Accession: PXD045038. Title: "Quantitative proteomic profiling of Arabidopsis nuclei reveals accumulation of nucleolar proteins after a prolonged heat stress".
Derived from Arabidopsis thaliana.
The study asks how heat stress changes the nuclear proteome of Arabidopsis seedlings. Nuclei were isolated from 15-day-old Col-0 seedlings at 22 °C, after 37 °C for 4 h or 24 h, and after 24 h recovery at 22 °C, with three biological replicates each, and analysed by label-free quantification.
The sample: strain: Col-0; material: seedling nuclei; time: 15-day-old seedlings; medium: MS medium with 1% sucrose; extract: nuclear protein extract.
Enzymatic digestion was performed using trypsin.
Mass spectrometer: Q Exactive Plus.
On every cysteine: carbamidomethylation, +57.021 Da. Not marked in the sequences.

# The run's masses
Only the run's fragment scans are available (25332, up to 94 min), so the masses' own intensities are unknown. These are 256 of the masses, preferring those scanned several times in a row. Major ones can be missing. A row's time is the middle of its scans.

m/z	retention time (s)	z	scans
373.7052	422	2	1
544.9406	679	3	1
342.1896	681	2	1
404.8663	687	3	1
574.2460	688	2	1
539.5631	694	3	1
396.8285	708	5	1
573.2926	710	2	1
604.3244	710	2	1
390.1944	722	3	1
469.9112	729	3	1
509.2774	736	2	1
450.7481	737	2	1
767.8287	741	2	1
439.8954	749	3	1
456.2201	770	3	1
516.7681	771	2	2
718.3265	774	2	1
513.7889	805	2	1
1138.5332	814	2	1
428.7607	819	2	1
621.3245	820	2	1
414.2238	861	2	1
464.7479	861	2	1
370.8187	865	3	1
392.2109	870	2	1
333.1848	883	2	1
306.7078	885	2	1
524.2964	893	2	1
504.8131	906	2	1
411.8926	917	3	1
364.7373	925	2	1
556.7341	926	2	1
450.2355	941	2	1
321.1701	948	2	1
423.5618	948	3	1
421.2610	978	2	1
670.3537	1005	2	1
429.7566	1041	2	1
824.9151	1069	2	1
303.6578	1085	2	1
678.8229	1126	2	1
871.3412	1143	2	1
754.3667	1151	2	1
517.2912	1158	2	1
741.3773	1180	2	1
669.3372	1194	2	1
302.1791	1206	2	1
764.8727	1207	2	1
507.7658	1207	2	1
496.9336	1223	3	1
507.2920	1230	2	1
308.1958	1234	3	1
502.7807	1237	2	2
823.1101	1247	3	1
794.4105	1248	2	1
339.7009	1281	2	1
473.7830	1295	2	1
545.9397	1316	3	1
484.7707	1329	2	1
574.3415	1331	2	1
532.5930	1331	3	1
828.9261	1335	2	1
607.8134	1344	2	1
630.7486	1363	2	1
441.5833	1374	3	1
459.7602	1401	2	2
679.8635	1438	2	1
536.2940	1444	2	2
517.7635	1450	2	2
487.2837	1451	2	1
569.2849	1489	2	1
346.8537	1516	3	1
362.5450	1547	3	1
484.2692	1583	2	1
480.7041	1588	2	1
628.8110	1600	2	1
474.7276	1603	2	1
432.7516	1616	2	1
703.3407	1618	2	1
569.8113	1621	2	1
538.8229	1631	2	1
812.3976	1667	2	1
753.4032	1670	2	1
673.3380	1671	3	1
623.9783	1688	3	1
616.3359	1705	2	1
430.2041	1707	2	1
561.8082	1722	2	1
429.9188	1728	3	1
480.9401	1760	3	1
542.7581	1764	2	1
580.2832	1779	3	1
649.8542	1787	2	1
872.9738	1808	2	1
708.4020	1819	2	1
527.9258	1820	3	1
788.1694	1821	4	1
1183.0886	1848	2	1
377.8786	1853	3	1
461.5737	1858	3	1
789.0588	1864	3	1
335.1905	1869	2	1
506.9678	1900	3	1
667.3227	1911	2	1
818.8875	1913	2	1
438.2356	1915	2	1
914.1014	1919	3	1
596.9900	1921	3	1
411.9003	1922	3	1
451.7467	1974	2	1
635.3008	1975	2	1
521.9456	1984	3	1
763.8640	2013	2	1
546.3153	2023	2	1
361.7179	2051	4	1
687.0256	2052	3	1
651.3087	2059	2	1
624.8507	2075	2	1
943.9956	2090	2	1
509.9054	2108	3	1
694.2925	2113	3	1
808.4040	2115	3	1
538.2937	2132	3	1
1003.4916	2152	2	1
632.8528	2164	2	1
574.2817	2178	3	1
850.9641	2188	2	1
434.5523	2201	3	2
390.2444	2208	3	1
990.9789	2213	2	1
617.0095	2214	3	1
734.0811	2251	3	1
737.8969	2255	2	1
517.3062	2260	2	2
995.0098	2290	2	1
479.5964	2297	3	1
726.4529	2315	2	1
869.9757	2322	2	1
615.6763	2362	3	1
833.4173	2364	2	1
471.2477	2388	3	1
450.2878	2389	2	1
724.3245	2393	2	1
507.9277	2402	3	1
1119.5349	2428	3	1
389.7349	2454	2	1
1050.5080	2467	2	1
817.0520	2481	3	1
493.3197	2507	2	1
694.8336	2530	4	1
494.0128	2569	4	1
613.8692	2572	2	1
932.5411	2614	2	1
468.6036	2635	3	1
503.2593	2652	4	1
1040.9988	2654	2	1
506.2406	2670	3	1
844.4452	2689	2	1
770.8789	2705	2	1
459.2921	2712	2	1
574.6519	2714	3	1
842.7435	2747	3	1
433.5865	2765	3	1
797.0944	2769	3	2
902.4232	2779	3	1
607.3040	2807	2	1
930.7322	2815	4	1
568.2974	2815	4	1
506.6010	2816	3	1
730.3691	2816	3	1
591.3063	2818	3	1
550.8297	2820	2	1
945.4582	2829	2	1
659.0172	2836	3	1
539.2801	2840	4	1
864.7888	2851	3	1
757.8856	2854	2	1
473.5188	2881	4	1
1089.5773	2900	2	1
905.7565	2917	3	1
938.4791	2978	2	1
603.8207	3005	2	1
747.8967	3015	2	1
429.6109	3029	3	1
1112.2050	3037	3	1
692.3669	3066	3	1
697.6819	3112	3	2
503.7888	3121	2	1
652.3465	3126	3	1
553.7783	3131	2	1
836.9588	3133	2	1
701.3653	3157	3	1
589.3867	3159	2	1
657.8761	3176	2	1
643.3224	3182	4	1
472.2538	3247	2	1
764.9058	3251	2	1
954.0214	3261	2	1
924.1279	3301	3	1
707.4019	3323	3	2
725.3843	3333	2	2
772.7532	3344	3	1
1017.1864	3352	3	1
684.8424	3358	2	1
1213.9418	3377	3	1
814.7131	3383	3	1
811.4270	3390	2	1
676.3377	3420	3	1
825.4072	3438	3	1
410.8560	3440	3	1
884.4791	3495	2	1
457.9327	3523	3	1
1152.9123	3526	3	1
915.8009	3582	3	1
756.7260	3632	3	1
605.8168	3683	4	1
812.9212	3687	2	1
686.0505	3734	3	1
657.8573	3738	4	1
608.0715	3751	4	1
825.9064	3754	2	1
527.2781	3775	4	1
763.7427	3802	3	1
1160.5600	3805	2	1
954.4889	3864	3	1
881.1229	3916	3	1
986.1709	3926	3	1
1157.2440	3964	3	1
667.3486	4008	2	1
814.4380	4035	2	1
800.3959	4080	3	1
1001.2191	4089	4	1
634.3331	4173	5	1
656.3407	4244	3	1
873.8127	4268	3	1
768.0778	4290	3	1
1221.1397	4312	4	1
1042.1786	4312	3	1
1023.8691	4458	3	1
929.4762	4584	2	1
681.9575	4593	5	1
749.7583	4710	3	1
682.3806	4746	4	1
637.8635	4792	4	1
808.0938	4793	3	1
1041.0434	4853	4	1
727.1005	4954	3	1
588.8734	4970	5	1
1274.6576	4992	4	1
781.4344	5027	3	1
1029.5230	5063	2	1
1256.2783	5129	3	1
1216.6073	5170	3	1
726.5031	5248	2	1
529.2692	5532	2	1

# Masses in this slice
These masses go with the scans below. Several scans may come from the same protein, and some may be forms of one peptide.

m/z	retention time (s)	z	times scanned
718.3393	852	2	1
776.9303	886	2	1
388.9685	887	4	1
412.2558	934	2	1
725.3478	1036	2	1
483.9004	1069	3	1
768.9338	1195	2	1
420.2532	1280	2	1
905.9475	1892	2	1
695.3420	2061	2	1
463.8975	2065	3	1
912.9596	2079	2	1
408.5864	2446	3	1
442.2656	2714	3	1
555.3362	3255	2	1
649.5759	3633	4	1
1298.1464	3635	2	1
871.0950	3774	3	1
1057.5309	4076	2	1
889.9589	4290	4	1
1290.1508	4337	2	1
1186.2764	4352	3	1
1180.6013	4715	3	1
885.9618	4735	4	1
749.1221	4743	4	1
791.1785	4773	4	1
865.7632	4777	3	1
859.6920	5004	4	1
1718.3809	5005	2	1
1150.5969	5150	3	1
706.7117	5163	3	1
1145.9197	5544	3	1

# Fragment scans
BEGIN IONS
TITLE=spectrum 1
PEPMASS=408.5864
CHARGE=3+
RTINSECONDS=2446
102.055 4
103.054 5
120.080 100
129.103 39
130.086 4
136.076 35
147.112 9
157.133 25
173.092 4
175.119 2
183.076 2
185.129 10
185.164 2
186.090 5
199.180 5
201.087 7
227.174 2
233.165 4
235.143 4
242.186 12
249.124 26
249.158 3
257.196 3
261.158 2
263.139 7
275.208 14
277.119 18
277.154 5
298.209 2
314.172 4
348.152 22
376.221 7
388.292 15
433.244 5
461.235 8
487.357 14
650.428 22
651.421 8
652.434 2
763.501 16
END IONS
Sequence: FEAIIYVLKK
Posterior probability: 99%
Could also be: -
Fragment ions:
m/z 102.055: imm E
m/z 120.080: imm F
m/z 129.103: y1-H2O
m/z 130.086: y1-NH3
m/z 136.076: imm Y
m/z 147.112: y1
m/z 157.133: internal AI-CO
m/z 173.092: internal EA-CO
m/z 183.076: internal EA-H2O
m/z 185.129: internal AI
m/z 199.180: internal II-CO
m/z 201.087: internal EA
m/z 227.174: internal II
m/z 235.143: internal YV-CO
m/z 242.186: internal LK
m/z 249.124: a2
m/z 249.158: internal IY-CO
m/z 257.196: y2-H2O
m/z 263.139: internal YV
m/z 275.208: y2
m/z 277.119: b2
m/z 277.154: internal IY
m/z 298.209: internal AII
m/z 314.172: internal EAI
m/z 348.152: b3
m/z 376.221: internal IYV
m/z 388.292: y3
m/z 433.244: a4
m/z 461.235: b4
m/z 487.357: y4
m/z 650.428: y5
m/z 763.501: y6

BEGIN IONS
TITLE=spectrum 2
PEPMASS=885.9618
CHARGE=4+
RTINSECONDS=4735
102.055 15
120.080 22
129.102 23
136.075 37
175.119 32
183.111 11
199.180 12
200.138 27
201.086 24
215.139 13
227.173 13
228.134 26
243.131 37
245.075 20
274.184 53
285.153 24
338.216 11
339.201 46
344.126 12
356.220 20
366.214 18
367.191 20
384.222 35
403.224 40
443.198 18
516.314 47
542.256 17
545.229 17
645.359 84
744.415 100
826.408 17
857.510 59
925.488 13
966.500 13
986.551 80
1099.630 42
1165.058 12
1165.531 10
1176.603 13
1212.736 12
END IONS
Sequence: QVGVPDMVVFLNKEDQVDDAELLELVELEVR
Posterior probability: 99%
Could also be: -
Fragment ions:
m/z 102.055: imm E
m/z 120.080: imm F
m/z 175.119: y1
m/z 199.180: internal LL-CO
m/z 200.138: a2
m/z 201.086: internal AE
m/z 215.139: internal EL-CO
m/z 227.173: internal LL
m/z 228.134: b2
m/z 243.131: internal EL
m/z 245.075: internal ED
m/z 274.184: y2
m/z 285.153: b3
m/z 344.126: internal PDM
m/z 356.220: internal ELL
m/z 366.214: b4-H2O
m/z 367.191: b4-NH3
m/z 384.222: b4
m/z 403.224: y3
m/z 443.198: internal VPDM
m/z 516.314: y4
m/z 645.359: y5
m/z 744.415: y6
m/z 826.408: b8
m/z 857.510: y7
m/z 925.488: b9
m/z 986.551: y8
m/z 1099.630: y9
m/z 1165.058: b21^2
m/z 1212.736: y10

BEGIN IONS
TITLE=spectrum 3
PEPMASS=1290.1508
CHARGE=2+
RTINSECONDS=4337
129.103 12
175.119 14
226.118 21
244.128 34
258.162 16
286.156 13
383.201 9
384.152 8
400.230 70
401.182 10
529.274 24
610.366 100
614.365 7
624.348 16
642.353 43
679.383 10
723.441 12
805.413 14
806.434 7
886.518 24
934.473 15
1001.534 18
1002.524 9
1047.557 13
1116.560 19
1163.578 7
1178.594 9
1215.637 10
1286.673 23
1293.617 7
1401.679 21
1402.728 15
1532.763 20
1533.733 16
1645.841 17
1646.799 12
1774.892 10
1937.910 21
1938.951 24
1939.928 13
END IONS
Sequence: WVDKIYELMDAVDDYIPIPQR
Posterior probability: 99%
Could also be: -
Fragment ions:
m/z 175.119: y1
m/z 226.118: internal PQ
m/z 244.128: internal DK
m/z 258.162: a2
m/z 286.156: b2
m/z 383.201: y3-NH3
m/z 400.230: y3
m/z 401.182: b3
m/z 529.274: b4
m/z 610.366: y5
m/z 614.365: a5
m/z 624.348: b5-H2O
m/z 642.353: b5
m/z 723.441: y6
m/z 805.413: b6
m/z 886.518: y7
m/z 934.473: b7
m/z 1001.534: y8
m/z 1047.557: b8
m/z 1116.560: y9
m/z 1178.594: b9
m/z 1215.637: y10
m/z 1286.673: y11
m/z 1293.617: b10
m/z 1401.679: y12
m/z 1532.763: y13
m/z 1645.841: y14
m/z 1774.892: y15
m/z 1937.910: y16

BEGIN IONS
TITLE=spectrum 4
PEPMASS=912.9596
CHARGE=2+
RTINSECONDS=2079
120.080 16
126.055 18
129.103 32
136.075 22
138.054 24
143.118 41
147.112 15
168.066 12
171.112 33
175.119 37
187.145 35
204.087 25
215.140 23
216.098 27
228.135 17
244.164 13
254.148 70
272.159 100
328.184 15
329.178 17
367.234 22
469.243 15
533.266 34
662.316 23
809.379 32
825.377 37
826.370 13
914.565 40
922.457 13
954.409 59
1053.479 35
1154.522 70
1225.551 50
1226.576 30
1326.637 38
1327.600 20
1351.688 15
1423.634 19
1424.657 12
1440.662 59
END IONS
Sequence: GITINTATVEYETE(+14.02)NR
Posterior probability: 85%
Could also be: -
Fragment ions:
m/z 136.075: imm Y
m/z 143.118: a2
m/z 171.112: b2
m/z 175.119: y1
m/z 187.145: internal IT-CO
m/z 215.140: internal IT
m/z 216.098: internal NT
m/z 228.135: internal IN
m/z 244.164: a3
m/z 254.148: b3-H2O
m/z 272.159: b3
m/z 329.178: internal TIN
m/z 367.234: b4-H2O
m/z 533.266: y4
m/z 662.316: y5
m/z 825.377: y6
m/z 954.409: y7
m/z 1053.479: y8
m/z 1154.522: y9
m/z 1225.551: y10
m/z 1326.637: y11
m/z 1423.634: y12-NH3
m/z 1440.662: y12

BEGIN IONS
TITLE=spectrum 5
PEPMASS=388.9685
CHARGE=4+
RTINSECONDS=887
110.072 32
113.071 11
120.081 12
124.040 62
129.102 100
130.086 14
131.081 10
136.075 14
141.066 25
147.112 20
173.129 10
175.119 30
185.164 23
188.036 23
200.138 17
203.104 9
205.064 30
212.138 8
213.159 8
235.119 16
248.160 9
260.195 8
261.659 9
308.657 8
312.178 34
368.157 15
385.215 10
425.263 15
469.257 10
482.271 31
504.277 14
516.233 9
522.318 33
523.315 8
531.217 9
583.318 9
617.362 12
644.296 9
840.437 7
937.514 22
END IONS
Sequence: GM(+15.99)VLAKPGSITPHTK
Posterior probability: 99%
Could also be: -
Fragment ions:
m/z 110.072: imm H
m/z 129.102: y1-H2O
m/z 130.086: y1-NH3
m/z 141.066: b2-CH4SO
m/z 147.112: y1
m/z 205.064: b2
m/z 248.160: y2
m/z 385.215: y3
m/z 469.257: y9^2
m/z 482.271: y4
m/z 583.318: y5
m/z 937.514: y9

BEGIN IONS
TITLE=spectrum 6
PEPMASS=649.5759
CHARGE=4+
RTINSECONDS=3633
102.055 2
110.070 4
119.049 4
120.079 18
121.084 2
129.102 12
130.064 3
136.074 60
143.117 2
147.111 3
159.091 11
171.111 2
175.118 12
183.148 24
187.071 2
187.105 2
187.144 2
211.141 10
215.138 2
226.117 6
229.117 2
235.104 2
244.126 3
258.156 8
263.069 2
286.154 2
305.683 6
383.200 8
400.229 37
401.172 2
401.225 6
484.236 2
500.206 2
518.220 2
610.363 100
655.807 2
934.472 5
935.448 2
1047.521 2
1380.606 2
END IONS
Relative to scan 3, the neutral mass is about 15.99 Da heavier. Shared peaks include that scan's b2, b7, y1, y3 and y5.
Sequence: WVDKIYELM(+15.99)DAVDDYIPIPQR
Posterior probability: 90%
Could also be: -
Fragment ions:
m/z 102.055: imm E
m/z 136.074: imm Y
m/z 143.117: internal AV-CO
m/z 159.091: imm W
m/z 171.111: internal AV
m/z 175.118: y1
m/z 187.071: internal DA
m/z 226.117: internal PQ
m/z 244.126: internal DK
m/z 258.156: a2
m/z 263.069: internal M(+15.99)D
m/z 286.154: b2
m/z 305.683: y5^2
m/z 383.200: y3-NH3
m/z 400.229: y3
m/z 610.363: y5
m/z 934.472: b7

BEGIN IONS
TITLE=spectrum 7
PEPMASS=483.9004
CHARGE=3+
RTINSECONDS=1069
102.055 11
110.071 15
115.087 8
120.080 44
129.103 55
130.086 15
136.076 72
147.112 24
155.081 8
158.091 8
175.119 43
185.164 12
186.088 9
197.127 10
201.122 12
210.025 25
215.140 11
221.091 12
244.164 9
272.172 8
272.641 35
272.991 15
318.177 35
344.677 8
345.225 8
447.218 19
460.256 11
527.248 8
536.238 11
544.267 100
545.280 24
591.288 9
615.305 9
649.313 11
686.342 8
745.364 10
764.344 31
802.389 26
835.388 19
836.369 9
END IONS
Sequence: KYDEIDAAPEE(+14.02)R
Posterior probability: 85%
Could also be: KYDEIDAAPE(+14.02)ER (5%)
Fragment ions, taking the likeliest candidate:
m/z 102.055: imm E
m/z 136.076: imm Y
m/z 158.091: y1-NH3
m/z 175.119: y1
m/z 272.641: y4^2
m/z 318.177: y2
m/z 447.218: y3
m/z 527.248: y4-NH3
m/z 536.238: b4
m/z 544.267: y4
m/z 615.305: y5
m/z 649.313: b5
m/z 686.342: y6
m/z 764.344: b6
m/z 835.388: b7

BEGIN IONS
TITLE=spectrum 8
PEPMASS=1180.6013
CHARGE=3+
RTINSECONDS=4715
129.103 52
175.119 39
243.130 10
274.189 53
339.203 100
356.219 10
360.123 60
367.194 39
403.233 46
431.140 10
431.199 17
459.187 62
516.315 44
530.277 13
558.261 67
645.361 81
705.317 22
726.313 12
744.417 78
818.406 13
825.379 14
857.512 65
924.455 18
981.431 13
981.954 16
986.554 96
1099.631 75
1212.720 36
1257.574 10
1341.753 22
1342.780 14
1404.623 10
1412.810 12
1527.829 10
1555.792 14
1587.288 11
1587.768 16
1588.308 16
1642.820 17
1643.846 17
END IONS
Compared with scan 2, this peptide measures about 1.04 Da lighter. Recurring here: that scan's y3, y4, y5, y6, y7, y8, y9 and y10. Shifted by that mass: that scan's b8 to 825.379, b9 to 924.455.
Sequence: (-17.03)-QVGVPDM(+15.99)VVFLNKEDQVDDAELLELVELEVR
Posterior probability: 99%
Could also be: -
Fragment ions:
m/z 175.119: y1
m/z 274.189: y2
m/z 339.203: a4
m/z 356.219: internal ELL
m/z 360.123: internal PDM(+15.99)
m/z 367.194: b4
m/z 403.233: y3
m/z 431.140: internal DDAE
m/z 516.315: y4
m/z 558.261: internal PDM(+15.99)VV
m/z 645.361: y5
m/z 726.313: b7
m/z 744.417: y6
m/z 825.379: b8
m/z 857.512: y7
m/z 924.455: b9
m/z 986.554: y8
m/z 1099.631: y9
m/z 1212.720: y10
m/z 1341.753: y11
m/z 1412.810: y12
m/z 1527.829: y13
m/z 1555.792: b14
m/z 1587.288: y27^2

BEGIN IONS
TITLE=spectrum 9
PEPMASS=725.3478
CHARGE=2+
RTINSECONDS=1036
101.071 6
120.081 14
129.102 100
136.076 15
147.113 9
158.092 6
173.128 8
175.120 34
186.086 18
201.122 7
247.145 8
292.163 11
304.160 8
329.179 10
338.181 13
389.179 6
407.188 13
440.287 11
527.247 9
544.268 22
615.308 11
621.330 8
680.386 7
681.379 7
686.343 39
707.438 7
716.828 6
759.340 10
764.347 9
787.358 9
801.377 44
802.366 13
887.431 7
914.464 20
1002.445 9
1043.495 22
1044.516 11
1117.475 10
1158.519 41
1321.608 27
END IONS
Same neutral mass as scan 7, in a different charge state. A modification may sit on another residue here, which would move the fragments between the two sites. Shared peaks include scan 7's b6, y1, y4, y5 and y6.
Sequence: KYDEIDAAPE(+14.02)ER
Posterior probability: 85%
Could also be: -
Fragment ions:
m/z 136.076: imm Y
m/z 158.092: y1-NH3
m/z 175.120: y1
m/z 292.163: b2
m/z 304.160: y2
m/z 389.179: b3-H2O
m/z 407.188: b3
m/z 527.247: y4-NH3
m/z 544.268: y4
m/z 615.308: y5
m/z 686.343: y6
m/z 716.828: precursor-NH3^2
m/z 764.347: b6
m/z 801.377: y7
m/z 914.464: y8
m/z 1043.495: y9
m/z 1158.519: y10
m/z 1321.608: y11

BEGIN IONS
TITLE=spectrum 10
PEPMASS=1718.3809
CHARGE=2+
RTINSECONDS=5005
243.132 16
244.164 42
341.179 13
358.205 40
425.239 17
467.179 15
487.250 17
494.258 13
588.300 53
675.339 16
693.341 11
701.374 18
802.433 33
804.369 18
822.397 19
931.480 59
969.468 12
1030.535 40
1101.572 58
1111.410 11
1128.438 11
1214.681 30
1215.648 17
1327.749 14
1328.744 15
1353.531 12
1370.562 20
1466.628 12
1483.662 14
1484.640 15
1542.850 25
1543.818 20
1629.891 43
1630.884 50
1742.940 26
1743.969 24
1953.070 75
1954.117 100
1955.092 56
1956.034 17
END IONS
Sequence: ELLSSYEFNGDDIPIISGSALLAVETLTENPK
Posterior probability: 99%
Could also be: -
Fragment ions:
m/z 243.132: b2
m/z 244.164: y2
m/z 341.179: y3-NH3
m/z 358.205: y3
m/z 425.239: b4-H2O
m/z 467.179: internal SSYE
m/z 487.250: y4
m/z 588.300: y5
m/z 675.339: b6-H2O
m/z 693.341: b6
m/z 701.374: y6
m/z 802.433: y7
m/z 804.369: b7-H2O
m/z 822.397: b7
m/z 931.480: y8
m/z 969.468: b8
m/z 1030.535: y9
m/z 1101.572: y10
m/z 1214.681: y11
m/z 1327.749: y12
m/z 1328.744: y12 M+1
m/z 1353.531: b12-NH3
m/z 1370.562: b12
m/z 1466.628: b13-NH3
m/z 1483.662: b13
m/z 1542.850: y15
m/z 1629.891: y16
m/z 1630.884: y16 M+1
m/z 1742.940: y17
m/z 1953.070: y19

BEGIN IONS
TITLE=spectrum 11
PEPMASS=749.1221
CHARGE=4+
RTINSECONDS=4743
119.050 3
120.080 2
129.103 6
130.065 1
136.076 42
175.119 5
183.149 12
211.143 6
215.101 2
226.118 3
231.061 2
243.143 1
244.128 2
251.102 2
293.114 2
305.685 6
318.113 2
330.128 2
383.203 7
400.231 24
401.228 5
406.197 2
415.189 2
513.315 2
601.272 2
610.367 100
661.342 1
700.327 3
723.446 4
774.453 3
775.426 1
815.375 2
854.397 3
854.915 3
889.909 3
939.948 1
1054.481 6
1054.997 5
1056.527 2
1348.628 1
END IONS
Against scan 3, the neutral mass is about 414.17 Da heavier. Shared peaks include that scan's y1, y3, y5 and y6. Moved by the same mass: scan 3's b2 to 700.327 (b6 here), b5 to 1056.527 (b9 here), b7 to 1348.628 (b11 here).
Sequence: GDNKWVDKIYELMDAVDDYIPIPQR
Posterior probability: 99%
Could also be: -
Fragment ions:
m/z 136.076: imm Y
m/z 175.119: y1
m/z 183.149: internal IP-CO
m/z 211.143: internal IP
m/z 215.101: internal VD
m/z 226.118: internal PQ
m/z 231.061: internal DD
m/z 243.143: internal NK
m/z 244.128: internal DK
m/z 293.114: internal YE
m/z 305.685: y5^2
m/z 318.113: internal MDA
m/z 330.128: internal VDD
m/z 383.203: y3-NH3
m/z 400.231: y3
m/z 406.197: internal IYE
m/z 415.189: b4
m/z 513.315: y4
m/z 601.272: b5
m/z 610.367: y5
m/z 700.327: b6
m/z 723.446: y6
m/z 815.375: b7
m/z 854.397: b14^2
m/z 889.909: b15^2
m/z 1054.481: b18^2
m/z 1056.527: b9
m/z 1348.628: b11

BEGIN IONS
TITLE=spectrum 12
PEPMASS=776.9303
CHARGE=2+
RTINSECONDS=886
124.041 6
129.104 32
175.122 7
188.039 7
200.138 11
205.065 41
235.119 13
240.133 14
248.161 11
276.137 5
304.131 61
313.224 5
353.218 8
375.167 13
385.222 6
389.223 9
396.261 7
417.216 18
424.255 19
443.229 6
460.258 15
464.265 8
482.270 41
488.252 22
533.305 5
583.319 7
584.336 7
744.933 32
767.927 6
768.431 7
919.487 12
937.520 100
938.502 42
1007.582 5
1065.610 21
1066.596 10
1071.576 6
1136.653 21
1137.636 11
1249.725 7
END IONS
Same neutral mass as scan 5, in a different charge state and at about the same time. The peaks in common include that scan's b2, y2, y3, y4, y5 and y9.
Sequence: GM(+15.99)VLAKPGSITPHTK
Posterior probability: 99%
Could also be: -
Fragment ions:
m/z 200.138: internal AK
m/z 205.065: b2
m/z 235.119: internal PH
m/z 240.133: b3-CH4SO
m/z 248.161: y2
m/z 276.137: a3
m/z 304.131: b3
m/z 313.224: internal LAK
m/z 353.218: b4-CH4SO
m/z 385.222: y3
m/z 389.223: a4
m/z 417.216: b4
m/z 424.255: b5-CH4SO
m/z 460.258: y9-H2O^2
m/z 464.265: y4-H2O
m/z 482.270: y4
m/z 488.252: b5
m/z 533.305: y10^2
m/z 583.319: y5
m/z 744.933: precursor-CH4SO^2
m/z 767.927: precursor-H2O^2
m/z 768.431: precursor-NH3^2
m/z 919.487: y9-H2O
m/z 937.520: y9
m/z 1007.582: b11-CH4SO
m/z 1065.610: y10
m/z 1071.576: b11
m/z 1136.653: y11
m/z 1249.725: y12

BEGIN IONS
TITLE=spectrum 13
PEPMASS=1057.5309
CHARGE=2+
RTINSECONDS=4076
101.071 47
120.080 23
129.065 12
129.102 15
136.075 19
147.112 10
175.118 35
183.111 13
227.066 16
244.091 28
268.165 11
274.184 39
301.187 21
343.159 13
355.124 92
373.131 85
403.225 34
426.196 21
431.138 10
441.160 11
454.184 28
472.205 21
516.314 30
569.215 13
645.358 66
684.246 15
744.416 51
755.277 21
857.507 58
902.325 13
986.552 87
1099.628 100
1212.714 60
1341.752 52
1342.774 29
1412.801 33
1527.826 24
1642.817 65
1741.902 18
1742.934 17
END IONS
Relative to scan 2, the neutral mass is about 1426.77 Da lighter. Shared peaks include scan 2's y3, y4, y5, y6, y7, y8, y9 and y10.
Sequence: EDQVDDAELLELVELEVR
Posterior probability: 99%
Could also be: -
Fragment ions:
m/z 101.071: imm Q
m/z 175.118: y1
m/z 227.066: b2-H2O
m/z 244.091: internal DQ
m/z 274.184: y2
m/z 343.159: internal DQV
m/z 355.124: b3-H2O
m/z 373.131: b3
m/z 403.225: y3
m/z 431.138: internal DDAE
m/z 454.184: b4-H2O
m/z 472.205: b4
m/z 516.314: y4
m/z 569.215: b5-H2O
m/z 645.358: y5
m/z 684.246: b6-H2O
m/z 744.416: y6
m/z 755.277: b7-H2O
m/z 857.507: y7
m/z 902.325: b8
m/z 986.552: y8
m/z 1099.628: y9
m/z 1212.714: y10
m/z 1341.752: y11
m/z 1412.801: y12
m/z 1527.826: y13
m/z 1642.817: y14
m/z 1741.902: y15

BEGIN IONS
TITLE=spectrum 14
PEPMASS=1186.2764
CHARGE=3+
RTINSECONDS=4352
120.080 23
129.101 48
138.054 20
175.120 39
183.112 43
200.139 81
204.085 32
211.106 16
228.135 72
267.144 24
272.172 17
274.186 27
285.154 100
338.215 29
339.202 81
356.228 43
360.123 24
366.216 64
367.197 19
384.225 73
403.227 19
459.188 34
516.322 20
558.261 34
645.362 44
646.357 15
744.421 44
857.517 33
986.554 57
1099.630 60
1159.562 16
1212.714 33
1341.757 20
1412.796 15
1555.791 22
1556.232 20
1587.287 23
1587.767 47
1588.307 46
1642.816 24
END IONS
Against scan 2, this peptide measures about 15.99 Da heavier. Shared peaks include scan 2's y3, y4, y5, y6, y7, y8, y9 and y10.
Sequence: QVGVPDM(+15.99)VVFLNKEDQVDDAELLELVELEVR
Posterior probability: 99%
Could also be: -
Fragment ions:
m/z 120.080: imm F
m/z 175.120: y1
m/z 200.139: a2
m/z 211.106: b2-NH3
m/z 228.135: b2
m/z 267.144: b3-H2O
m/z 274.186: y2
m/z 285.154: b3
m/z 356.228: a4
m/z 360.123: internal PDM(+15.99)
m/z 366.216: b4-H2O
m/z 367.197: b4-NH3
m/z 384.225: b4
m/z 403.227: y3
m/z 459.188: internal VPDM(+15.99)
m/z 516.322: y4
m/z 558.261: internal PDM(+15.99)VV
m/z 645.362: y5
m/z 744.421: y6
m/z 857.517: y7
m/z 986.554: y8
m/z 1099.630: y9
m/z 1212.714: y10
m/z 1341.757: y11
m/z 1412.796: y12
m/z 1555.791: b14-NH3
m/z 1587.287: y27^2

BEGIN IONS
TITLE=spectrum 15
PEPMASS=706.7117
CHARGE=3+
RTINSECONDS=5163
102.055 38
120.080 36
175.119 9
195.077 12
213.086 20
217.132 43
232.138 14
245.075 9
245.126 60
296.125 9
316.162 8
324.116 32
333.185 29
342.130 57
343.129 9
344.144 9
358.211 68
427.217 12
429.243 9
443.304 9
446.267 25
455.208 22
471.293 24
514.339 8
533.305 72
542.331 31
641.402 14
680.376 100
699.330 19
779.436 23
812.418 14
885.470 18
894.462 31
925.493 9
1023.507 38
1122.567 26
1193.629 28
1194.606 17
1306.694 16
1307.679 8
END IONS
Sequence: (-17.03)-QTELPFLLAVEDVFSITGR
Posterior probability: 99%
Could also be: -
Fragment ions:
m/z 102.055: imm E
m/z 120.080: imm F
m/z 175.119: y1
m/z 195.077: b2-H2O
m/z 213.086: b2
m/z 217.132: internal PF-CO
m/z 232.138: y2
m/z 245.075: internal ED
m/z 245.126: internal PF
m/z 316.162: y3-NH3
m/z 324.116: b3-H2O
m/z 333.185: y3
m/z 342.130: b3
m/z 344.144: internal VED
m/z 358.211: internal LPF
m/z 427.217: a4
m/z 429.243: y4-NH3
m/z 446.267: y4
m/z 455.208: b4
m/z 471.293: internal LPFL
m/z 533.305: y5
m/z 542.331: internal PFLLA
m/z 641.402: internal PFLLAV
m/z 680.376: y6
m/z 699.330: b6
m/z 779.436: y7
m/z 812.418: b7
m/z 894.462: y8
m/z 925.493: b8
m/z 1023.507: y9
m/z 1122.567: y10
m/z 1193.629: y11
m/z 1306.694: y12

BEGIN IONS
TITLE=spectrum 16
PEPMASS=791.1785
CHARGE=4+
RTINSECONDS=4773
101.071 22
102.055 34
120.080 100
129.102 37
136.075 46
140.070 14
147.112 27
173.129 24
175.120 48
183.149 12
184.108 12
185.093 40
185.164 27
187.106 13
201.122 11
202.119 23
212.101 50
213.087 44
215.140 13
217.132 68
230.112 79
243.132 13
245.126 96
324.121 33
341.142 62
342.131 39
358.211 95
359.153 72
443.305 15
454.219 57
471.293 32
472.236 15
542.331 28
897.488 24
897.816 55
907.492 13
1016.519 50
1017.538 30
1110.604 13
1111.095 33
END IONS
Sequence: QTELPFLLAVEDVFSITGRGTVATGRVER
Posterior probability: 60%
Could also be: -
Fragment ions:
m/z 101.071: a1
m/z 102.055: imm E
m/z 120.080: imm F
m/z 173.129: internal SI-CO
m/z 175.120: y1
m/z 201.122: internal SI
m/z 202.119: y3^2
m/z 212.101: b2-H2O
m/z 213.087: b2-NH3
m/z 215.140: internal IT
m/z 217.132: internal PF-CO
m/z 230.112: b2
m/z 243.132: internal EL
m/z 245.126: internal PF
m/z 341.142: b3-H2O
m/z 342.131: b3-NH3
m/z 358.211: internal LPF
m/z 359.153: b3
m/z 454.219: b4-H2O
m/z 471.293: internal LPFL
m/z 472.236: b4
m/z 542.331: internal PFLLA
m/z 897.488: y25^3
m/z 897.816: y25^3 M+1
m/z 1016.519: y19-H2O^2
m/z 1110.604: y21^2

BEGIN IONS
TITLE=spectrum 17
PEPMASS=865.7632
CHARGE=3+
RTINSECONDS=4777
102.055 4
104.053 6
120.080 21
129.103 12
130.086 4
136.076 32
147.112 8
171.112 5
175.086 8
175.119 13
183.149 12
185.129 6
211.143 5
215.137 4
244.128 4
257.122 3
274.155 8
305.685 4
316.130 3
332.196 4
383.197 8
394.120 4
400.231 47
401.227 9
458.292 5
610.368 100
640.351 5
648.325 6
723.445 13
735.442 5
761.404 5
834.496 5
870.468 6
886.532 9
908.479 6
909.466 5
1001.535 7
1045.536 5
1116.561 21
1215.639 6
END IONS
The same neutral mass as scan 6, at another charge, but 19 min later. Shared peaks include scan 6's y1, y3, y5 and y5^2.
Sequence: WVDKIYELM(+15.99)DAVDDYIPIPQR
Posterior probability: 90%
Could also be: -
Fragment ions:
m/z 102.055: imm E
m/z 104.053: imm M
m/z 136.076: imm Y
m/z 171.112: internal AV
m/z 175.119: y1
m/z 183.149: internal IP-CO
m/z 211.143: internal IP
m/z 244.128: internal DK
m/z 305.685: y5^2
m/z 383.197: y3-NH3
m/z 400.231: y3
m/z 610.368: y5
m/z 723.445: y6
m/z 1001.535: y8
m/z 1116.561: y9
m/z 1215.639: y10

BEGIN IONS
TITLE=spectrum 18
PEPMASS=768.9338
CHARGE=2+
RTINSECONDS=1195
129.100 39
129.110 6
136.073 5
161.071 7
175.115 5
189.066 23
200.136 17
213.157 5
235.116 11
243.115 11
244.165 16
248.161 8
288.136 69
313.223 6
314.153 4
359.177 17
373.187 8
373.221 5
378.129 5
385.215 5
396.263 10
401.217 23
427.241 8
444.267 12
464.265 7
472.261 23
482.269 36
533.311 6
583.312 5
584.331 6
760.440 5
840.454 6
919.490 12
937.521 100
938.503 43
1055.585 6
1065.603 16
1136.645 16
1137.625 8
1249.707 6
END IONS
Relative to scan 5, this peptide measures about 15.99 Da lighter. Shared peaks include that scan's y2, y3, y4, y5 and y9. Shifted by that mass: that scan's b2 to 189.066.
Sequence: GMVLAKPGSITPHTK
Posterior probability: 99%
Could also be: -
Fragment ions:
m/z 189.066: b2
m/z 213.157: internal VL
m/z 235.116: internal PH
m/z 248.161: y2
m/z 288.136: b3
m/z 313.223: internal LAK
m/z 385.215: y3
m/z 401.217: b4
m/z 464.265: y4-H2O
m/z 472.261: b5
m/z 482.269: y4
m/z 533.311: y10^2
m/z 583.312: y5
m/z 840.454: y8
m/z 919.490: y9-H2O
m/z 937.521: y9
m/z 1055.585: b11
m/z 1065.603: y10
m/z 1136.645: y11
m/z 1249.707: y12

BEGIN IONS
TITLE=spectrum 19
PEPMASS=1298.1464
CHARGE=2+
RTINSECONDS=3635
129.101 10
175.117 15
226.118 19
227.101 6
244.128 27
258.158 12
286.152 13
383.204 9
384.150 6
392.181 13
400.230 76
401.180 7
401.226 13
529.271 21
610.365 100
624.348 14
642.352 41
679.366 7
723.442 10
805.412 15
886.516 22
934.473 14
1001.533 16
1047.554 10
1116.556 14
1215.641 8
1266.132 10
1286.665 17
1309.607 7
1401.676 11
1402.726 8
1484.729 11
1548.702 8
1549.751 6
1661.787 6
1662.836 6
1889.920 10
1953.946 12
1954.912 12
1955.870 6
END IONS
The same neutral mass as scan 6, at another charge and at about the same time. The peaks in common include scan 6's b2, b7, y1, y3 and y5.
Sequence: WVDKIYELM(+15.99)DAVDDYIPIPQR
Posterior probability: 99%
Could also be: -
Fragment ions:
m/z 175.117: y1
m/z 226.118: internal PQ
m/z 244.128: internal DK
m/z 258.158: a2
m/z 286.152: b2
m/z 383.204: y3-NH3
m/z 392.181: internal DYI
m/z 400.230: y3
m/z 401.180: b3
m/z 529.271: b4
m/z 610.365: y5
m/z 624.348: b5-H2O
m/z 642.352: b5
m/z 723.442: y6
m/z 805.412: b6
m/z 886.516: y7
m/z 934.473: b7
m/z 1001.533: y8
m/z 1047.554: b8
m/z 1116.556: y9
m/z 1215.641: y10
m/z 1266.132: precursor-CH4SO^2
m/z 1286.665: y11
m/z 1309.607: b10
m/z 1401.676: y12
m/z 1484.729: y13-CH4SO
m/z 1548.702: y13
m/z 1661.787: y14
m/z 1889.920: y16-CH4SO
m/z 1953.946: y16

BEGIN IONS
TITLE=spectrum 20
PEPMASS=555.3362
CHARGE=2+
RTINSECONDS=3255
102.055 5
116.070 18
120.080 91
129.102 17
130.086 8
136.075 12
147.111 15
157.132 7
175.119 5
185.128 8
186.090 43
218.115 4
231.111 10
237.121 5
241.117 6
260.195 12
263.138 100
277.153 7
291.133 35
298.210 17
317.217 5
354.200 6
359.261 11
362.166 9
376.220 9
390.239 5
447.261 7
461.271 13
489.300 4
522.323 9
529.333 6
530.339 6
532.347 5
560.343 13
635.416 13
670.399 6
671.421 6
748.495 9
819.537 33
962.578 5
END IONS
Sequence: FE(+14.02)AIIYVLK
Posterior probability: 90%
Could also be: -
Fragment ions:
m/z 120.080: imm F
m/z 129.102: y1-H2O
m/z 130.086: y1-NH3
m/z 136.075: imm Y
m/z 147.111: y1
m/z 157.132: internal AI-CO
m/z 185.128: internal AI
m/z 260.195: y2
m/z 263.138: a2
m/z 277.153: internal IY
m/z 291.133: b2
m/z 298.210: internal AII
m/z 359.261: y3
m/z 362.166: b3
m/z 376.220: internal IYV
m/z 390.239: internal IIY
m/z 461.271: internal AIIY
m/z 489.300: internal IIYV
m/z 522.323: y4
m/z 635.416: y5
m/z 748.495: y6
m/z 819.537: y7
m/z 962.578: y8

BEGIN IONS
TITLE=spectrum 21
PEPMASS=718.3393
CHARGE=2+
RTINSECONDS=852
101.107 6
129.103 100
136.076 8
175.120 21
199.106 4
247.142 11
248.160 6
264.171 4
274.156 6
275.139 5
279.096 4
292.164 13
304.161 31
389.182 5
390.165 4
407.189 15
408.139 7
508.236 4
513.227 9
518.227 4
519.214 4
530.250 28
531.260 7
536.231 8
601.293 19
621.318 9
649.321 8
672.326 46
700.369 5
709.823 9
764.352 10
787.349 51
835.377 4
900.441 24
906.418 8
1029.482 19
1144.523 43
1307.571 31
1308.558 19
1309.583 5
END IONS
Compared with scan 7, the neutral mass is about 14.02 Da lighter. Shared peaks include that scan's b4, b5, b6, b7 and y1. Moved by the same mass: that scan's y2 to 304.161, y4 to 530.250, y5 to 601.293, y6 to 672.326.
Sequence: KYDEIDAAPEER
Posterior probability: 99%
Could also be: -
Fragment ions:
m/z 101.107: a1
m/z 136.076: imm Y
m/z 175.120: y1
m/z 264.171: a2
m/z 274.156: b2-H2O
m/z 275.139: b2-NH3
m/z 279.096: internal YD
m/z 292.164: b2
m/z 304.161: y2
m/z 389.182: b3-H2O
m/z 390.165: b3-NH3
m/z 407.189: b3
m/z 408.139: internal YDE
m/z 508.236: a4
m/z 513.227: y4-NH3
m/z 518.227: b4-H2O
m/z 519.214: b4-NH3
m/z 530.250: y4
m/z 536.231: b4
m/z 601.293: y5
m/z 621.318: a5
m/z 649.321: b5
m/z 672.326: y6
m/z 709.823: precursor-NH3^2
m/z 764.352: b6
m/z 787.349: y7
m/z 835.377: b7
m/z 900.441: y8
m/z 906.418: b8
m/z 1029.482: y9
m/z 1144.523: y10
m/z 1307.571: y11

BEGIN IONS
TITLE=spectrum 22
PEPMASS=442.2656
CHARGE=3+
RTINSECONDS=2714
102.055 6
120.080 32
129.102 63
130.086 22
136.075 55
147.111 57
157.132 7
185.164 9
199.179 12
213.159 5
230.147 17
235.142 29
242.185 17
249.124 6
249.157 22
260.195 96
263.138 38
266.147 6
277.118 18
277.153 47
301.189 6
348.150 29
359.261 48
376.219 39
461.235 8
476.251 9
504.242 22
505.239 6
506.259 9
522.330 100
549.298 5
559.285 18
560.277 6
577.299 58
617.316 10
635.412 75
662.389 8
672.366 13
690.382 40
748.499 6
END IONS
Against scan 20, this peptide measures about 215.12 Da heavier. Shared peaks include that scan's y1, y2, y3, y4, y5 and y6. Moved by the same mass: that scan's b2 to 506.259 (b4 here).
Sequence: TKFEAIIYVLK
Posterior probability: 99%
Could also be: -
Fragment ions:
m/z 102.055: imm E
m/z 120.080: imm F
m/z 129.102: y1-H2O
m/z 130.086: y1-NH3
m/z 136.075: imm Y
m/z 147.111: y1
m/z 185.164: internal VL-CO
m/z 213.159: internal VL
m/z 230.147: b2
m/z 235.142: internal YV-CO
m/z 242.185: y2-H2O
m/z 249.124: internal FE-CO
m/z 260.195: y2
m/z 263.138: internal YV
m/z 277.118: internal FE
m/z 277.153: internal IY
m/z 359.261: y3
m/z 376.219: internal IYV
m/z 461.235: internal FEAI
m/z 476.251: internal KFEA
m/z 506.259: b4
m/z 522.330: y4
m/z 549.298: a5
m/z 559.285: b5-H2O
m/z 560.277: b5-NH3
m/z 577.299: b5
m/z 635.412: y5
m/z 662.389: a6
m/z 672.366: b6-H2O
m/z 690.382: b6
m/z 748.499: y6

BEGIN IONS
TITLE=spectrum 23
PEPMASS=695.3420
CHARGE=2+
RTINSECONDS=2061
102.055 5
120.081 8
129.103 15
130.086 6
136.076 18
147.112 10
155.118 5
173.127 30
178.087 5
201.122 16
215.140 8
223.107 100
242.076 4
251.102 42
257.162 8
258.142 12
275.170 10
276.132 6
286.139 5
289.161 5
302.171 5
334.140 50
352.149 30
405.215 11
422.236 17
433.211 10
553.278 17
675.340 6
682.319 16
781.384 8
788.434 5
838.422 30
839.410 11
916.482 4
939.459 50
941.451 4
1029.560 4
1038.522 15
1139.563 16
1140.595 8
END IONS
Sequence: SYTVTGVEMFQK
Posterior probability: 99%
Could also be: -
Fragment ions:
m/z 102.055: imm E
m/z 120.081: imm F
m/z 129.103: y1-H2O
m/z 130.086: y1-NH3
m/z 136.076: imm Y
m/z 147.112: y1
m/z 173.127: internal TV-CO
m/z 201.122: internal TV
m/z 223.107: a2
m/z 251.102: b2
m/z 257.162: y2-H2O
m/z 258.142: y2-NH3
m/z 275.170: y2
m/z 276.132: internal FQ
m/z 286.139: internal GVE
m/z 302.171: internal TVT
m/z 334.140: b3-H2O
m/z 352.149: b3
m/z 405.215: y3-NH3
m/z 422.236: y3
m/z 433.211: b4-H2O
m/z 553.278: y4
m/z 682.319: y5
m/z 781.384: y6
m/z 939.459: y8
m/z 1038.522: y9
m/z 1139.563: y10

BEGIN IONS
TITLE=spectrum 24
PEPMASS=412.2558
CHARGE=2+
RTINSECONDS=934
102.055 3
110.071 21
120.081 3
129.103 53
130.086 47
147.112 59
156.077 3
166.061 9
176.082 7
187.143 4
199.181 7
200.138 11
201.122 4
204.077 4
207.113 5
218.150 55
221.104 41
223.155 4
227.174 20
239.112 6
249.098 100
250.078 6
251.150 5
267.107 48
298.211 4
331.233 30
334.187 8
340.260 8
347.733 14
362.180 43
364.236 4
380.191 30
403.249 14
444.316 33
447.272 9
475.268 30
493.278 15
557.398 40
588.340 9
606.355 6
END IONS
Sequence: EHILLAK
Posterior probability: 99%
Could also be: -
Fragment ions:
m/z 102.055: a1
m/z 110.071: imm H
m/z 129.103: y1-H2O
m/z 130.086: y1-NH3
m/z 147.112: y1
m/z 199.181: internal IL-CO
m/z 200.138: y2-H2O
m/z 201.122: y2-NH3
m/z 218.150: y2
m/z 223.155: internal HI-CO
m/z 227.174: internal IL
m/z 239.112: a2
m/z 249.098: b2-H2O
m/z 251.150: internal HI
m/z 267.107: b2
m/z 298.211: internal LLA
m/z 331.233: y3
m/z 340.260: internal ILL
m/z 347.733: y6^2
m/z 362.180: b3-H2O
m/z 364.236: internal HIL
m/z 380.191: b3
m/z 403.249: precursor-H2O^2
m/z 444.316: y4
m/z 475.268: b4-H2O
m/z 493.278: b4
m/z 557.398: y5
m/z 588.340: b5-H2O
m/z 606.355: b5

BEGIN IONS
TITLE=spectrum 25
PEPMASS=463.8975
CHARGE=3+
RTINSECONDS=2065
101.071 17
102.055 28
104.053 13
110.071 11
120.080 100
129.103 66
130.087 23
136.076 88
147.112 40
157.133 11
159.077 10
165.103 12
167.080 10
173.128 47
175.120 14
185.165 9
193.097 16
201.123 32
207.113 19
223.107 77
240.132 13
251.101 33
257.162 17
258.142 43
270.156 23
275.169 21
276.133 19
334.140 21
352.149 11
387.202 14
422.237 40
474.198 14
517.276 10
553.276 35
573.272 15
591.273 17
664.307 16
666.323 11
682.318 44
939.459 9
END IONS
The same neutral mass as scan 23, at another charge and at about the same time. The peaks in common include that scan's b2, b3, y1, y2, y3, y4, y5 and y8.
Sequence: SYTVTGVEMFQK
Posterior probability: 99%
Could also be: -
Fragment ions:
m/z 101.071: imm Q
m/z 102.055: imm E
m/z 104.053: imm M
m/z 120.080: imm F
m/z 129.103: y1-H2O
m/z 130.087: y1-NH3
m/z 136.076: imm Y
m/z 147.112: y1
m/z 159.077: internal TG
m/z 173.128: internal TV-CO
m/z 201.123: internal TV
m/z 223.107: a2
m/z 251.101: b2
m/z 257.162: y2-H2O
m/z 258.142: y2-NH3
m/z 275.169: y2
m/z 276.133: internal FQ
m/z 334.140: b3-H2O
m/z 352.149: b3
m/z 422.237: y3
m/z 553.276: y4
m/z 591.273: b6-H2O
m/z 664.307: y5-H2O
m/z 682.318: y5
m/z 939.459: y8

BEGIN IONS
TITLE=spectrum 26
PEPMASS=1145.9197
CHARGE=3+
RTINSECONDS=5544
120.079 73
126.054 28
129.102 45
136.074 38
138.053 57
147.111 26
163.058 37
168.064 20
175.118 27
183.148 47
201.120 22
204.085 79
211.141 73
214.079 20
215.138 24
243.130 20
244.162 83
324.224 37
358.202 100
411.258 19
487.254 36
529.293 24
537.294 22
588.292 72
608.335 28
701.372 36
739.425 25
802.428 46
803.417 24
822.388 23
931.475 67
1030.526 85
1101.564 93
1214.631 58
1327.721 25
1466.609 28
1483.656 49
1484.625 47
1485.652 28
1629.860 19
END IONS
The same neutral mass as scan 10, in a different charge state, but 9 min later. The peaks in common include scan 10's y5, y6, y7, y8, y9, y10, y12 and y16.
Sequence: ELLSSYEFNGDDIPIISGSALLAVETLTENPK
Posterior probability: 90%
Could also be: -
Fragment ions:
m/z 120.079: imm F
m/z 129.102: y1-H2O
m/z 136.074: imm Y
m/z 147.111: y1
m/z 183.148: internal IP-CO
m/z 201.120: internal LS
m/z 211.141: internal IP
m/z 215.138: a2
m/z 243.130: b2
m/z 244.162: y2
m/z 324.224: internal IPI
m/z 358.202: y3
m/z 411.258: internal PIIS
m/z 487.254: y4
m/z 588.292: y5
m/z 701.372: y6
m/z 802.428: y7
m/z 822.388: b7
m/z 931.475: y8
m/z 1030.526: y9
m/z 1101.564: y10
m/z 1214.631: y11
m/z 1327.721: y12
m/z 1466.609: b13-NH3
m/z 1483.656: b13
m/z 1629.860: y16

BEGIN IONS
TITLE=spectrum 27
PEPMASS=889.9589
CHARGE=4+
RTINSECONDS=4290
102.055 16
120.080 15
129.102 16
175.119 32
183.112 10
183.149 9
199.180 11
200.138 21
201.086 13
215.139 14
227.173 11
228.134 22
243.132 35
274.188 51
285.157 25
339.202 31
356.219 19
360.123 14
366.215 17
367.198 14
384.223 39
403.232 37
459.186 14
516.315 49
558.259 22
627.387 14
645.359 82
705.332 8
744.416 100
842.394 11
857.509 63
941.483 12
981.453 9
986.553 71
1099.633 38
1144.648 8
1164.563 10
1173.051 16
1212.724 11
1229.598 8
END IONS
The same neutral mass as scan 14, at another charge. The peaks in common include that scan's y3, y4, y5, y6, y7, y8, y9 and y10.
Sequence: QVGVPDM(+15.99)VVFLNKEDQVDDAELLELVELEVR
Posterior probability: 99%
Could also be: -
Fragment ions:
m/z 102.055: imm E
m/z 120.080: imm F
m/z 175.119: y1
m/z 200.138: a2
m/z 201.086: internal AE
m/z 228.134: b2
m/z 274.188: y2
m/z 285.157: b3
m/z 356.219: internal ELL
m/z 360.123: internal PDM(+15.99)
m/z 366.215: b4-H2O
m/z 367.198: b4-NH3
m/z 384.223: b4
m/z 403.232: y3
m/z 516.315: y4
m/z 558.259: internal PDM(+15.99)VV
m/z 645.359: y5
m/z 705.332: internal PDM(+15.99)VVF
m/z 744.416: y6
m/z 857.509: y7
m/z 941.483: b9
m/z 986.553: y8
m/z 1099.633: y9
m/z 1173.051: b21^2
m/z 1212.724: y10
m/z 1229.598: b22^2

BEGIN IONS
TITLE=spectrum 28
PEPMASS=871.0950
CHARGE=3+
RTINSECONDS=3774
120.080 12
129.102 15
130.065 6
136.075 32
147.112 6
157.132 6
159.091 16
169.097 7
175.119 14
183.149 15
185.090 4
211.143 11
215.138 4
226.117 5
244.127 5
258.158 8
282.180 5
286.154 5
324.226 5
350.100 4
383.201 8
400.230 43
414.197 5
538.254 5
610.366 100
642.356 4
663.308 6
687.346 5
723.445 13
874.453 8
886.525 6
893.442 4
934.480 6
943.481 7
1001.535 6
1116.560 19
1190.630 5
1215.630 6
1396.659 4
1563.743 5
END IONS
Relative to scan 3, this peptide measures about 31.98 Da heavier. The peaks in common include that scan's y1, y3, y5, y6, y7, y8, y9 and y10.
Sequence: WVDKIYELM(+31.99)DAVDDYIPIPQR
Posterior probability: 85%
Could also be: -
Fragment ions:
m/z 136.075: imm Y
m/z 159.091: imm W
m/z 175.119: y1
m/z 183.149: internal IP-CO
m/z 211.143: internal IP
m/z 226.117: internal PQ
m/z 244.127: internal DK
m/z 258.158: a2
m/z 286.154: b2
m/z 324.226: internal IPI
m/z 350.100: internal M(+31.99)DA
m/z 383.201: y3-NH3
m/z 400.230: y3
m/z 610.366: y5
m/z 642.356: b5
m/z 663.308: b10^2
m/z 723.445: y6
m/z 886.525: y7
m/z 934.480: b7
m/z 1001.535: y8
m/z 1116.560: y9
m/z 1215.630: y10
m/z 1396.659: b11

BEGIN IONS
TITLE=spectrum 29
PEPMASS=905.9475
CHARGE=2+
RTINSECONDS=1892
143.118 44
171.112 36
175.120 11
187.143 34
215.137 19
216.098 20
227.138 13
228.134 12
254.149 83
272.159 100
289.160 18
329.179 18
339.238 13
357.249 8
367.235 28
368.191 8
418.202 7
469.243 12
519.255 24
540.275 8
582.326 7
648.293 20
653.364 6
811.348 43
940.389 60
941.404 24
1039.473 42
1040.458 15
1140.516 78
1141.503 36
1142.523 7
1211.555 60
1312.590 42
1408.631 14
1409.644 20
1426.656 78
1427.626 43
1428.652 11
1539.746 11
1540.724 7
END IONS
Against scan 4, the neutral mass is about 14.02 Da lighter. Shared peaks include that scan's b2, b3 and y1. Shifted by that mass: scan 4's y4 to 519.255, y5 to 648.293, y6 to 811.348, y7 to 940.389, y8 to 1039.473.
Sequence: GITINTATVEYETENR
Posterior probability: 99%
Could also be: -
Fragment ions:
m/z 143.118: a2
m/z 171.112: b2
m/z 175.120: y1
m/z 187.143: internal IT-CO
m/z 215.137: internal IT
m/z 216.098: internal NT
m/z 228.134: internal IN
m/z 254.149: b3-H2O
m/z 272.159: b3
m/z 289.160: y2
m/z 329.179: internal TIN
m/z 367.235: b4-H2O
m/z 418.202: y3
m/z 519.255: y4
m/z 582.326: b6-H2O
m/z 648.293: y5
m/z 653.364: b7-H2O
m/z 811.348: y6
m/z 940.389: y7
m/z 1039.473: y8
m/z 1140.516: y9
m/z 1211.555: y10
m/z 1312.590: y11
m/z 1408.631: y12-H2O
m/z 1409.644: y12-NH3
m/z 1426.656: y12
m/z 1539.746: y13

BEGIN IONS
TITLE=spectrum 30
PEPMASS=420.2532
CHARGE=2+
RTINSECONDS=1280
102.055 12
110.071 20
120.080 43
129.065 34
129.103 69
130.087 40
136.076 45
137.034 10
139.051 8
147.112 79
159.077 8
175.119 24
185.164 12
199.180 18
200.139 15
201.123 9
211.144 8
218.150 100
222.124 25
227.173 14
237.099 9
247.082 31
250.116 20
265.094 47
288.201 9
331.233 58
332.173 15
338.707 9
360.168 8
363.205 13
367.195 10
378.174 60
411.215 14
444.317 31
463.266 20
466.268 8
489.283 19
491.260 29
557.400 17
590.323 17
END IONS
Compared with scan 24, this peptide measures about 15.99 Da heavier. The peaks in common include that scan's y1, y2, y3, y4 and y5.
Sequence: EH(+15.99)ILLAK
Posterior probability: 75%
Could also be: -
Fragment ions:
m/z 102.055: a1
m/z 110.071: imm H
m/z 129.103: y1-H2O
m/z 130.087: y1-NH3
m/z 147.112: y1
m/z 199.180: internal IL-CO
m/z 200.139: y2-H2O
m/z 201.123: y2-NH3
m/z 218.150: y2
m/z 227.173: internal IL
m/z 265.094: b2-H2O
m/z 331.233: y3
m/z 378.174: b3-H2O
m/z 444.317: y4
m/z 491.260: b4-H2O
m/z 557.400: y5

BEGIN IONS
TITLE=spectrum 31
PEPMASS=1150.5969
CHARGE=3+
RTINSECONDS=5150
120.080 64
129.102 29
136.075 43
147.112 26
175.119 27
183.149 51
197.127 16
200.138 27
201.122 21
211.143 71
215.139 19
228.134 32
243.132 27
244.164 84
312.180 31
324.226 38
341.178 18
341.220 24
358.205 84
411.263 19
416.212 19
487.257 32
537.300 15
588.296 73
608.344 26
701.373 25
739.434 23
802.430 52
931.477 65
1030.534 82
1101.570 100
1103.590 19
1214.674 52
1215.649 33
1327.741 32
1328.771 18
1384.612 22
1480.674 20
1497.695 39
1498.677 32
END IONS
Sequence: no peptide assigned

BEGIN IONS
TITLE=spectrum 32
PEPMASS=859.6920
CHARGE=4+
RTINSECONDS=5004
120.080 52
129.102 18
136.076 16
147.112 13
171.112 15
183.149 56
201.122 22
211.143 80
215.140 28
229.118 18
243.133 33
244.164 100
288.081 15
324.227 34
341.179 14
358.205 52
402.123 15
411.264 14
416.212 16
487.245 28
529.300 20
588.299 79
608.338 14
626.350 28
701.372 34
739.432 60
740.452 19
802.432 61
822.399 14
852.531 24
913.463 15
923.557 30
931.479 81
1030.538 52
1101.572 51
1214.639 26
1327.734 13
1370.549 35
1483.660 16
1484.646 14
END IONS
The same neutral mass as scan 26, in a different charge state, but 9 min earlier. The peaks in common include scan 26's y5, y6, y7, y8, y9, y10, y11 and y12.
Sequence: ELLSSYEFNGDDIPIISGSALLAVETLTENPK
Posterior probability: 99%
Could also be: -
Fragment ions:
m/z 120.080: imm F
m/z 129.102: y1-H2O
m/z 136.076: imm Y
m/z 147.112: y1
m/z 171.112: internal AV
m/z 183.149: internal IP-CO
m/z 201.122: internal LS
m/z 211.143: internal IP
m/z 215.140: a2
m/z 229.118: internal DI
m/z 243.133: b2
m/z 244.164: y2
m/z 288.081: internal GDD
m/z 324.227: internal IPI
m/z 341.179: y3-NH3
m/z 358.205: y3
m/z 402.123: internal NGDD
m/z 487.245: y4
m/z 588.299: y5
m/z 701.372: y6
m/z 802.432: y7
m/z 822.399: b7
m/z 913.463: y8-H2O
m/z 931.479: y8
m/z 1030.538: y9
m/z 1101.572: y10
m/z 1214.639: y11
m/z 1327.734: y12
m/z 1370.549: b12
m/z 1483.660: b13

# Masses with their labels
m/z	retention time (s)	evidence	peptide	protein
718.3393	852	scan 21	KYDEIDAAPEER	TUFA
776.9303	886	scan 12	GM(+15.99)VLAKPGSITPHTK	TUFA
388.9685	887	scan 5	GM(+15.99)VLAKPGSITPHTK	TUFA
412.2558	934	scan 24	EHILLAK	TUFA
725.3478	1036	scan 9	KYDEIDAAPE(+14.02)ER	TUFA
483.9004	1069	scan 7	KYDEIDAAPEE(+14.02)R (site uncertain)	TUFA
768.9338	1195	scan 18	GMVLAKPGSITPHTK	TUFA
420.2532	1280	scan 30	EH(+15.99)ILLAK (uncertain)	TUFA, if the peptide is right
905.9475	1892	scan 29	GITINTATVEYETENR	TUFA
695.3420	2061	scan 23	SYTVTGVEMFQK	TUFA
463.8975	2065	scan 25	SYTVTGVEMFQK	TUFA
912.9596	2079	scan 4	GITINTATVEYETE(+14.02)NR	TUFA
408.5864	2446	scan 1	FEAIIYVLKK	TUFA
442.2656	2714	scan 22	TKFEAIIYVLK	TUFA
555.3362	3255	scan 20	FE(+14.02)AIIYVLK	TUFA
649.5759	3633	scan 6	WVDKIYELM(+15.99)DAVDDYIPIPQR	TUFA
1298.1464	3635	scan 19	WVDKIYELM(+15.99)DAVDDYIPIPQR	TUFA
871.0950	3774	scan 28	WVDKIYELM(+31.99)DAVDDYIPIPQR	TUFA
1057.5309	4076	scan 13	EDQVDDAELLELVELEVR	TUFA
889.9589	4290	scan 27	QVGVPDM(+15.99)VVFLNKEDQVDDAELLELVELEVR	TUFA
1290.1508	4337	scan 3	WVDKIYELMDAVDDYIPIPQR	TUFA
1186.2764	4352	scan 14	QVGVPDM(+15.99)VVFLNKEDQVDDAELLELVELEVR	TUFA
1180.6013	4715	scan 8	(-17.03)-QVGVPDM(+15.99)VVFLNKEDQVDDAELLELVELEVR	TUFA
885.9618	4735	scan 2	QVGVPDMVVFLNKEDQVDDAELLELVELEVR	TUFA
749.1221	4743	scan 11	GDNKWVDKIYELMDAVDDYIPIPQR	TUFA
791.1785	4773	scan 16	QTELPFLLAVEDVFSITGRGTVATGRVER (uncertain)	TUFA, if the peptide is right
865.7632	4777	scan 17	WVDKIYELM(+15.99)DAVDDYIPIPQR	TUFA
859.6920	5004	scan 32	ELLSSYEFNGDDIPIISGSALLAVETLTENPK	TUFA
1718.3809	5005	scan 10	ELLSSYEFNGDDIPIISGSALLAVETLTENPK	TUFA
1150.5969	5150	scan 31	unlabelled	-
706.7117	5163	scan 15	(-17.03)-QTELPFLLAVEDVFSITGR	TUFA
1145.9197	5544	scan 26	ELLSSYEFNGDDIPIISGSALLAVETLTENPK	TUFA

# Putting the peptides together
- Scans 1, 2, 3, 4, 5, 6, 7, 8, 9, 10, 11, 12, 13, 14, 15, 17, 18, 19, 20, 21, 22, 23, 24, 25, 26, 27, 28, 29 and 32: 14 peptides of Elongation factor Tu, chloroplastic (TUFA, P17745). These scans cover residues 113-124, 127-142, 185-254, 258-301, 330-341 and 367-391 of its 476 residues. Scans 16 and 30 may belong here too.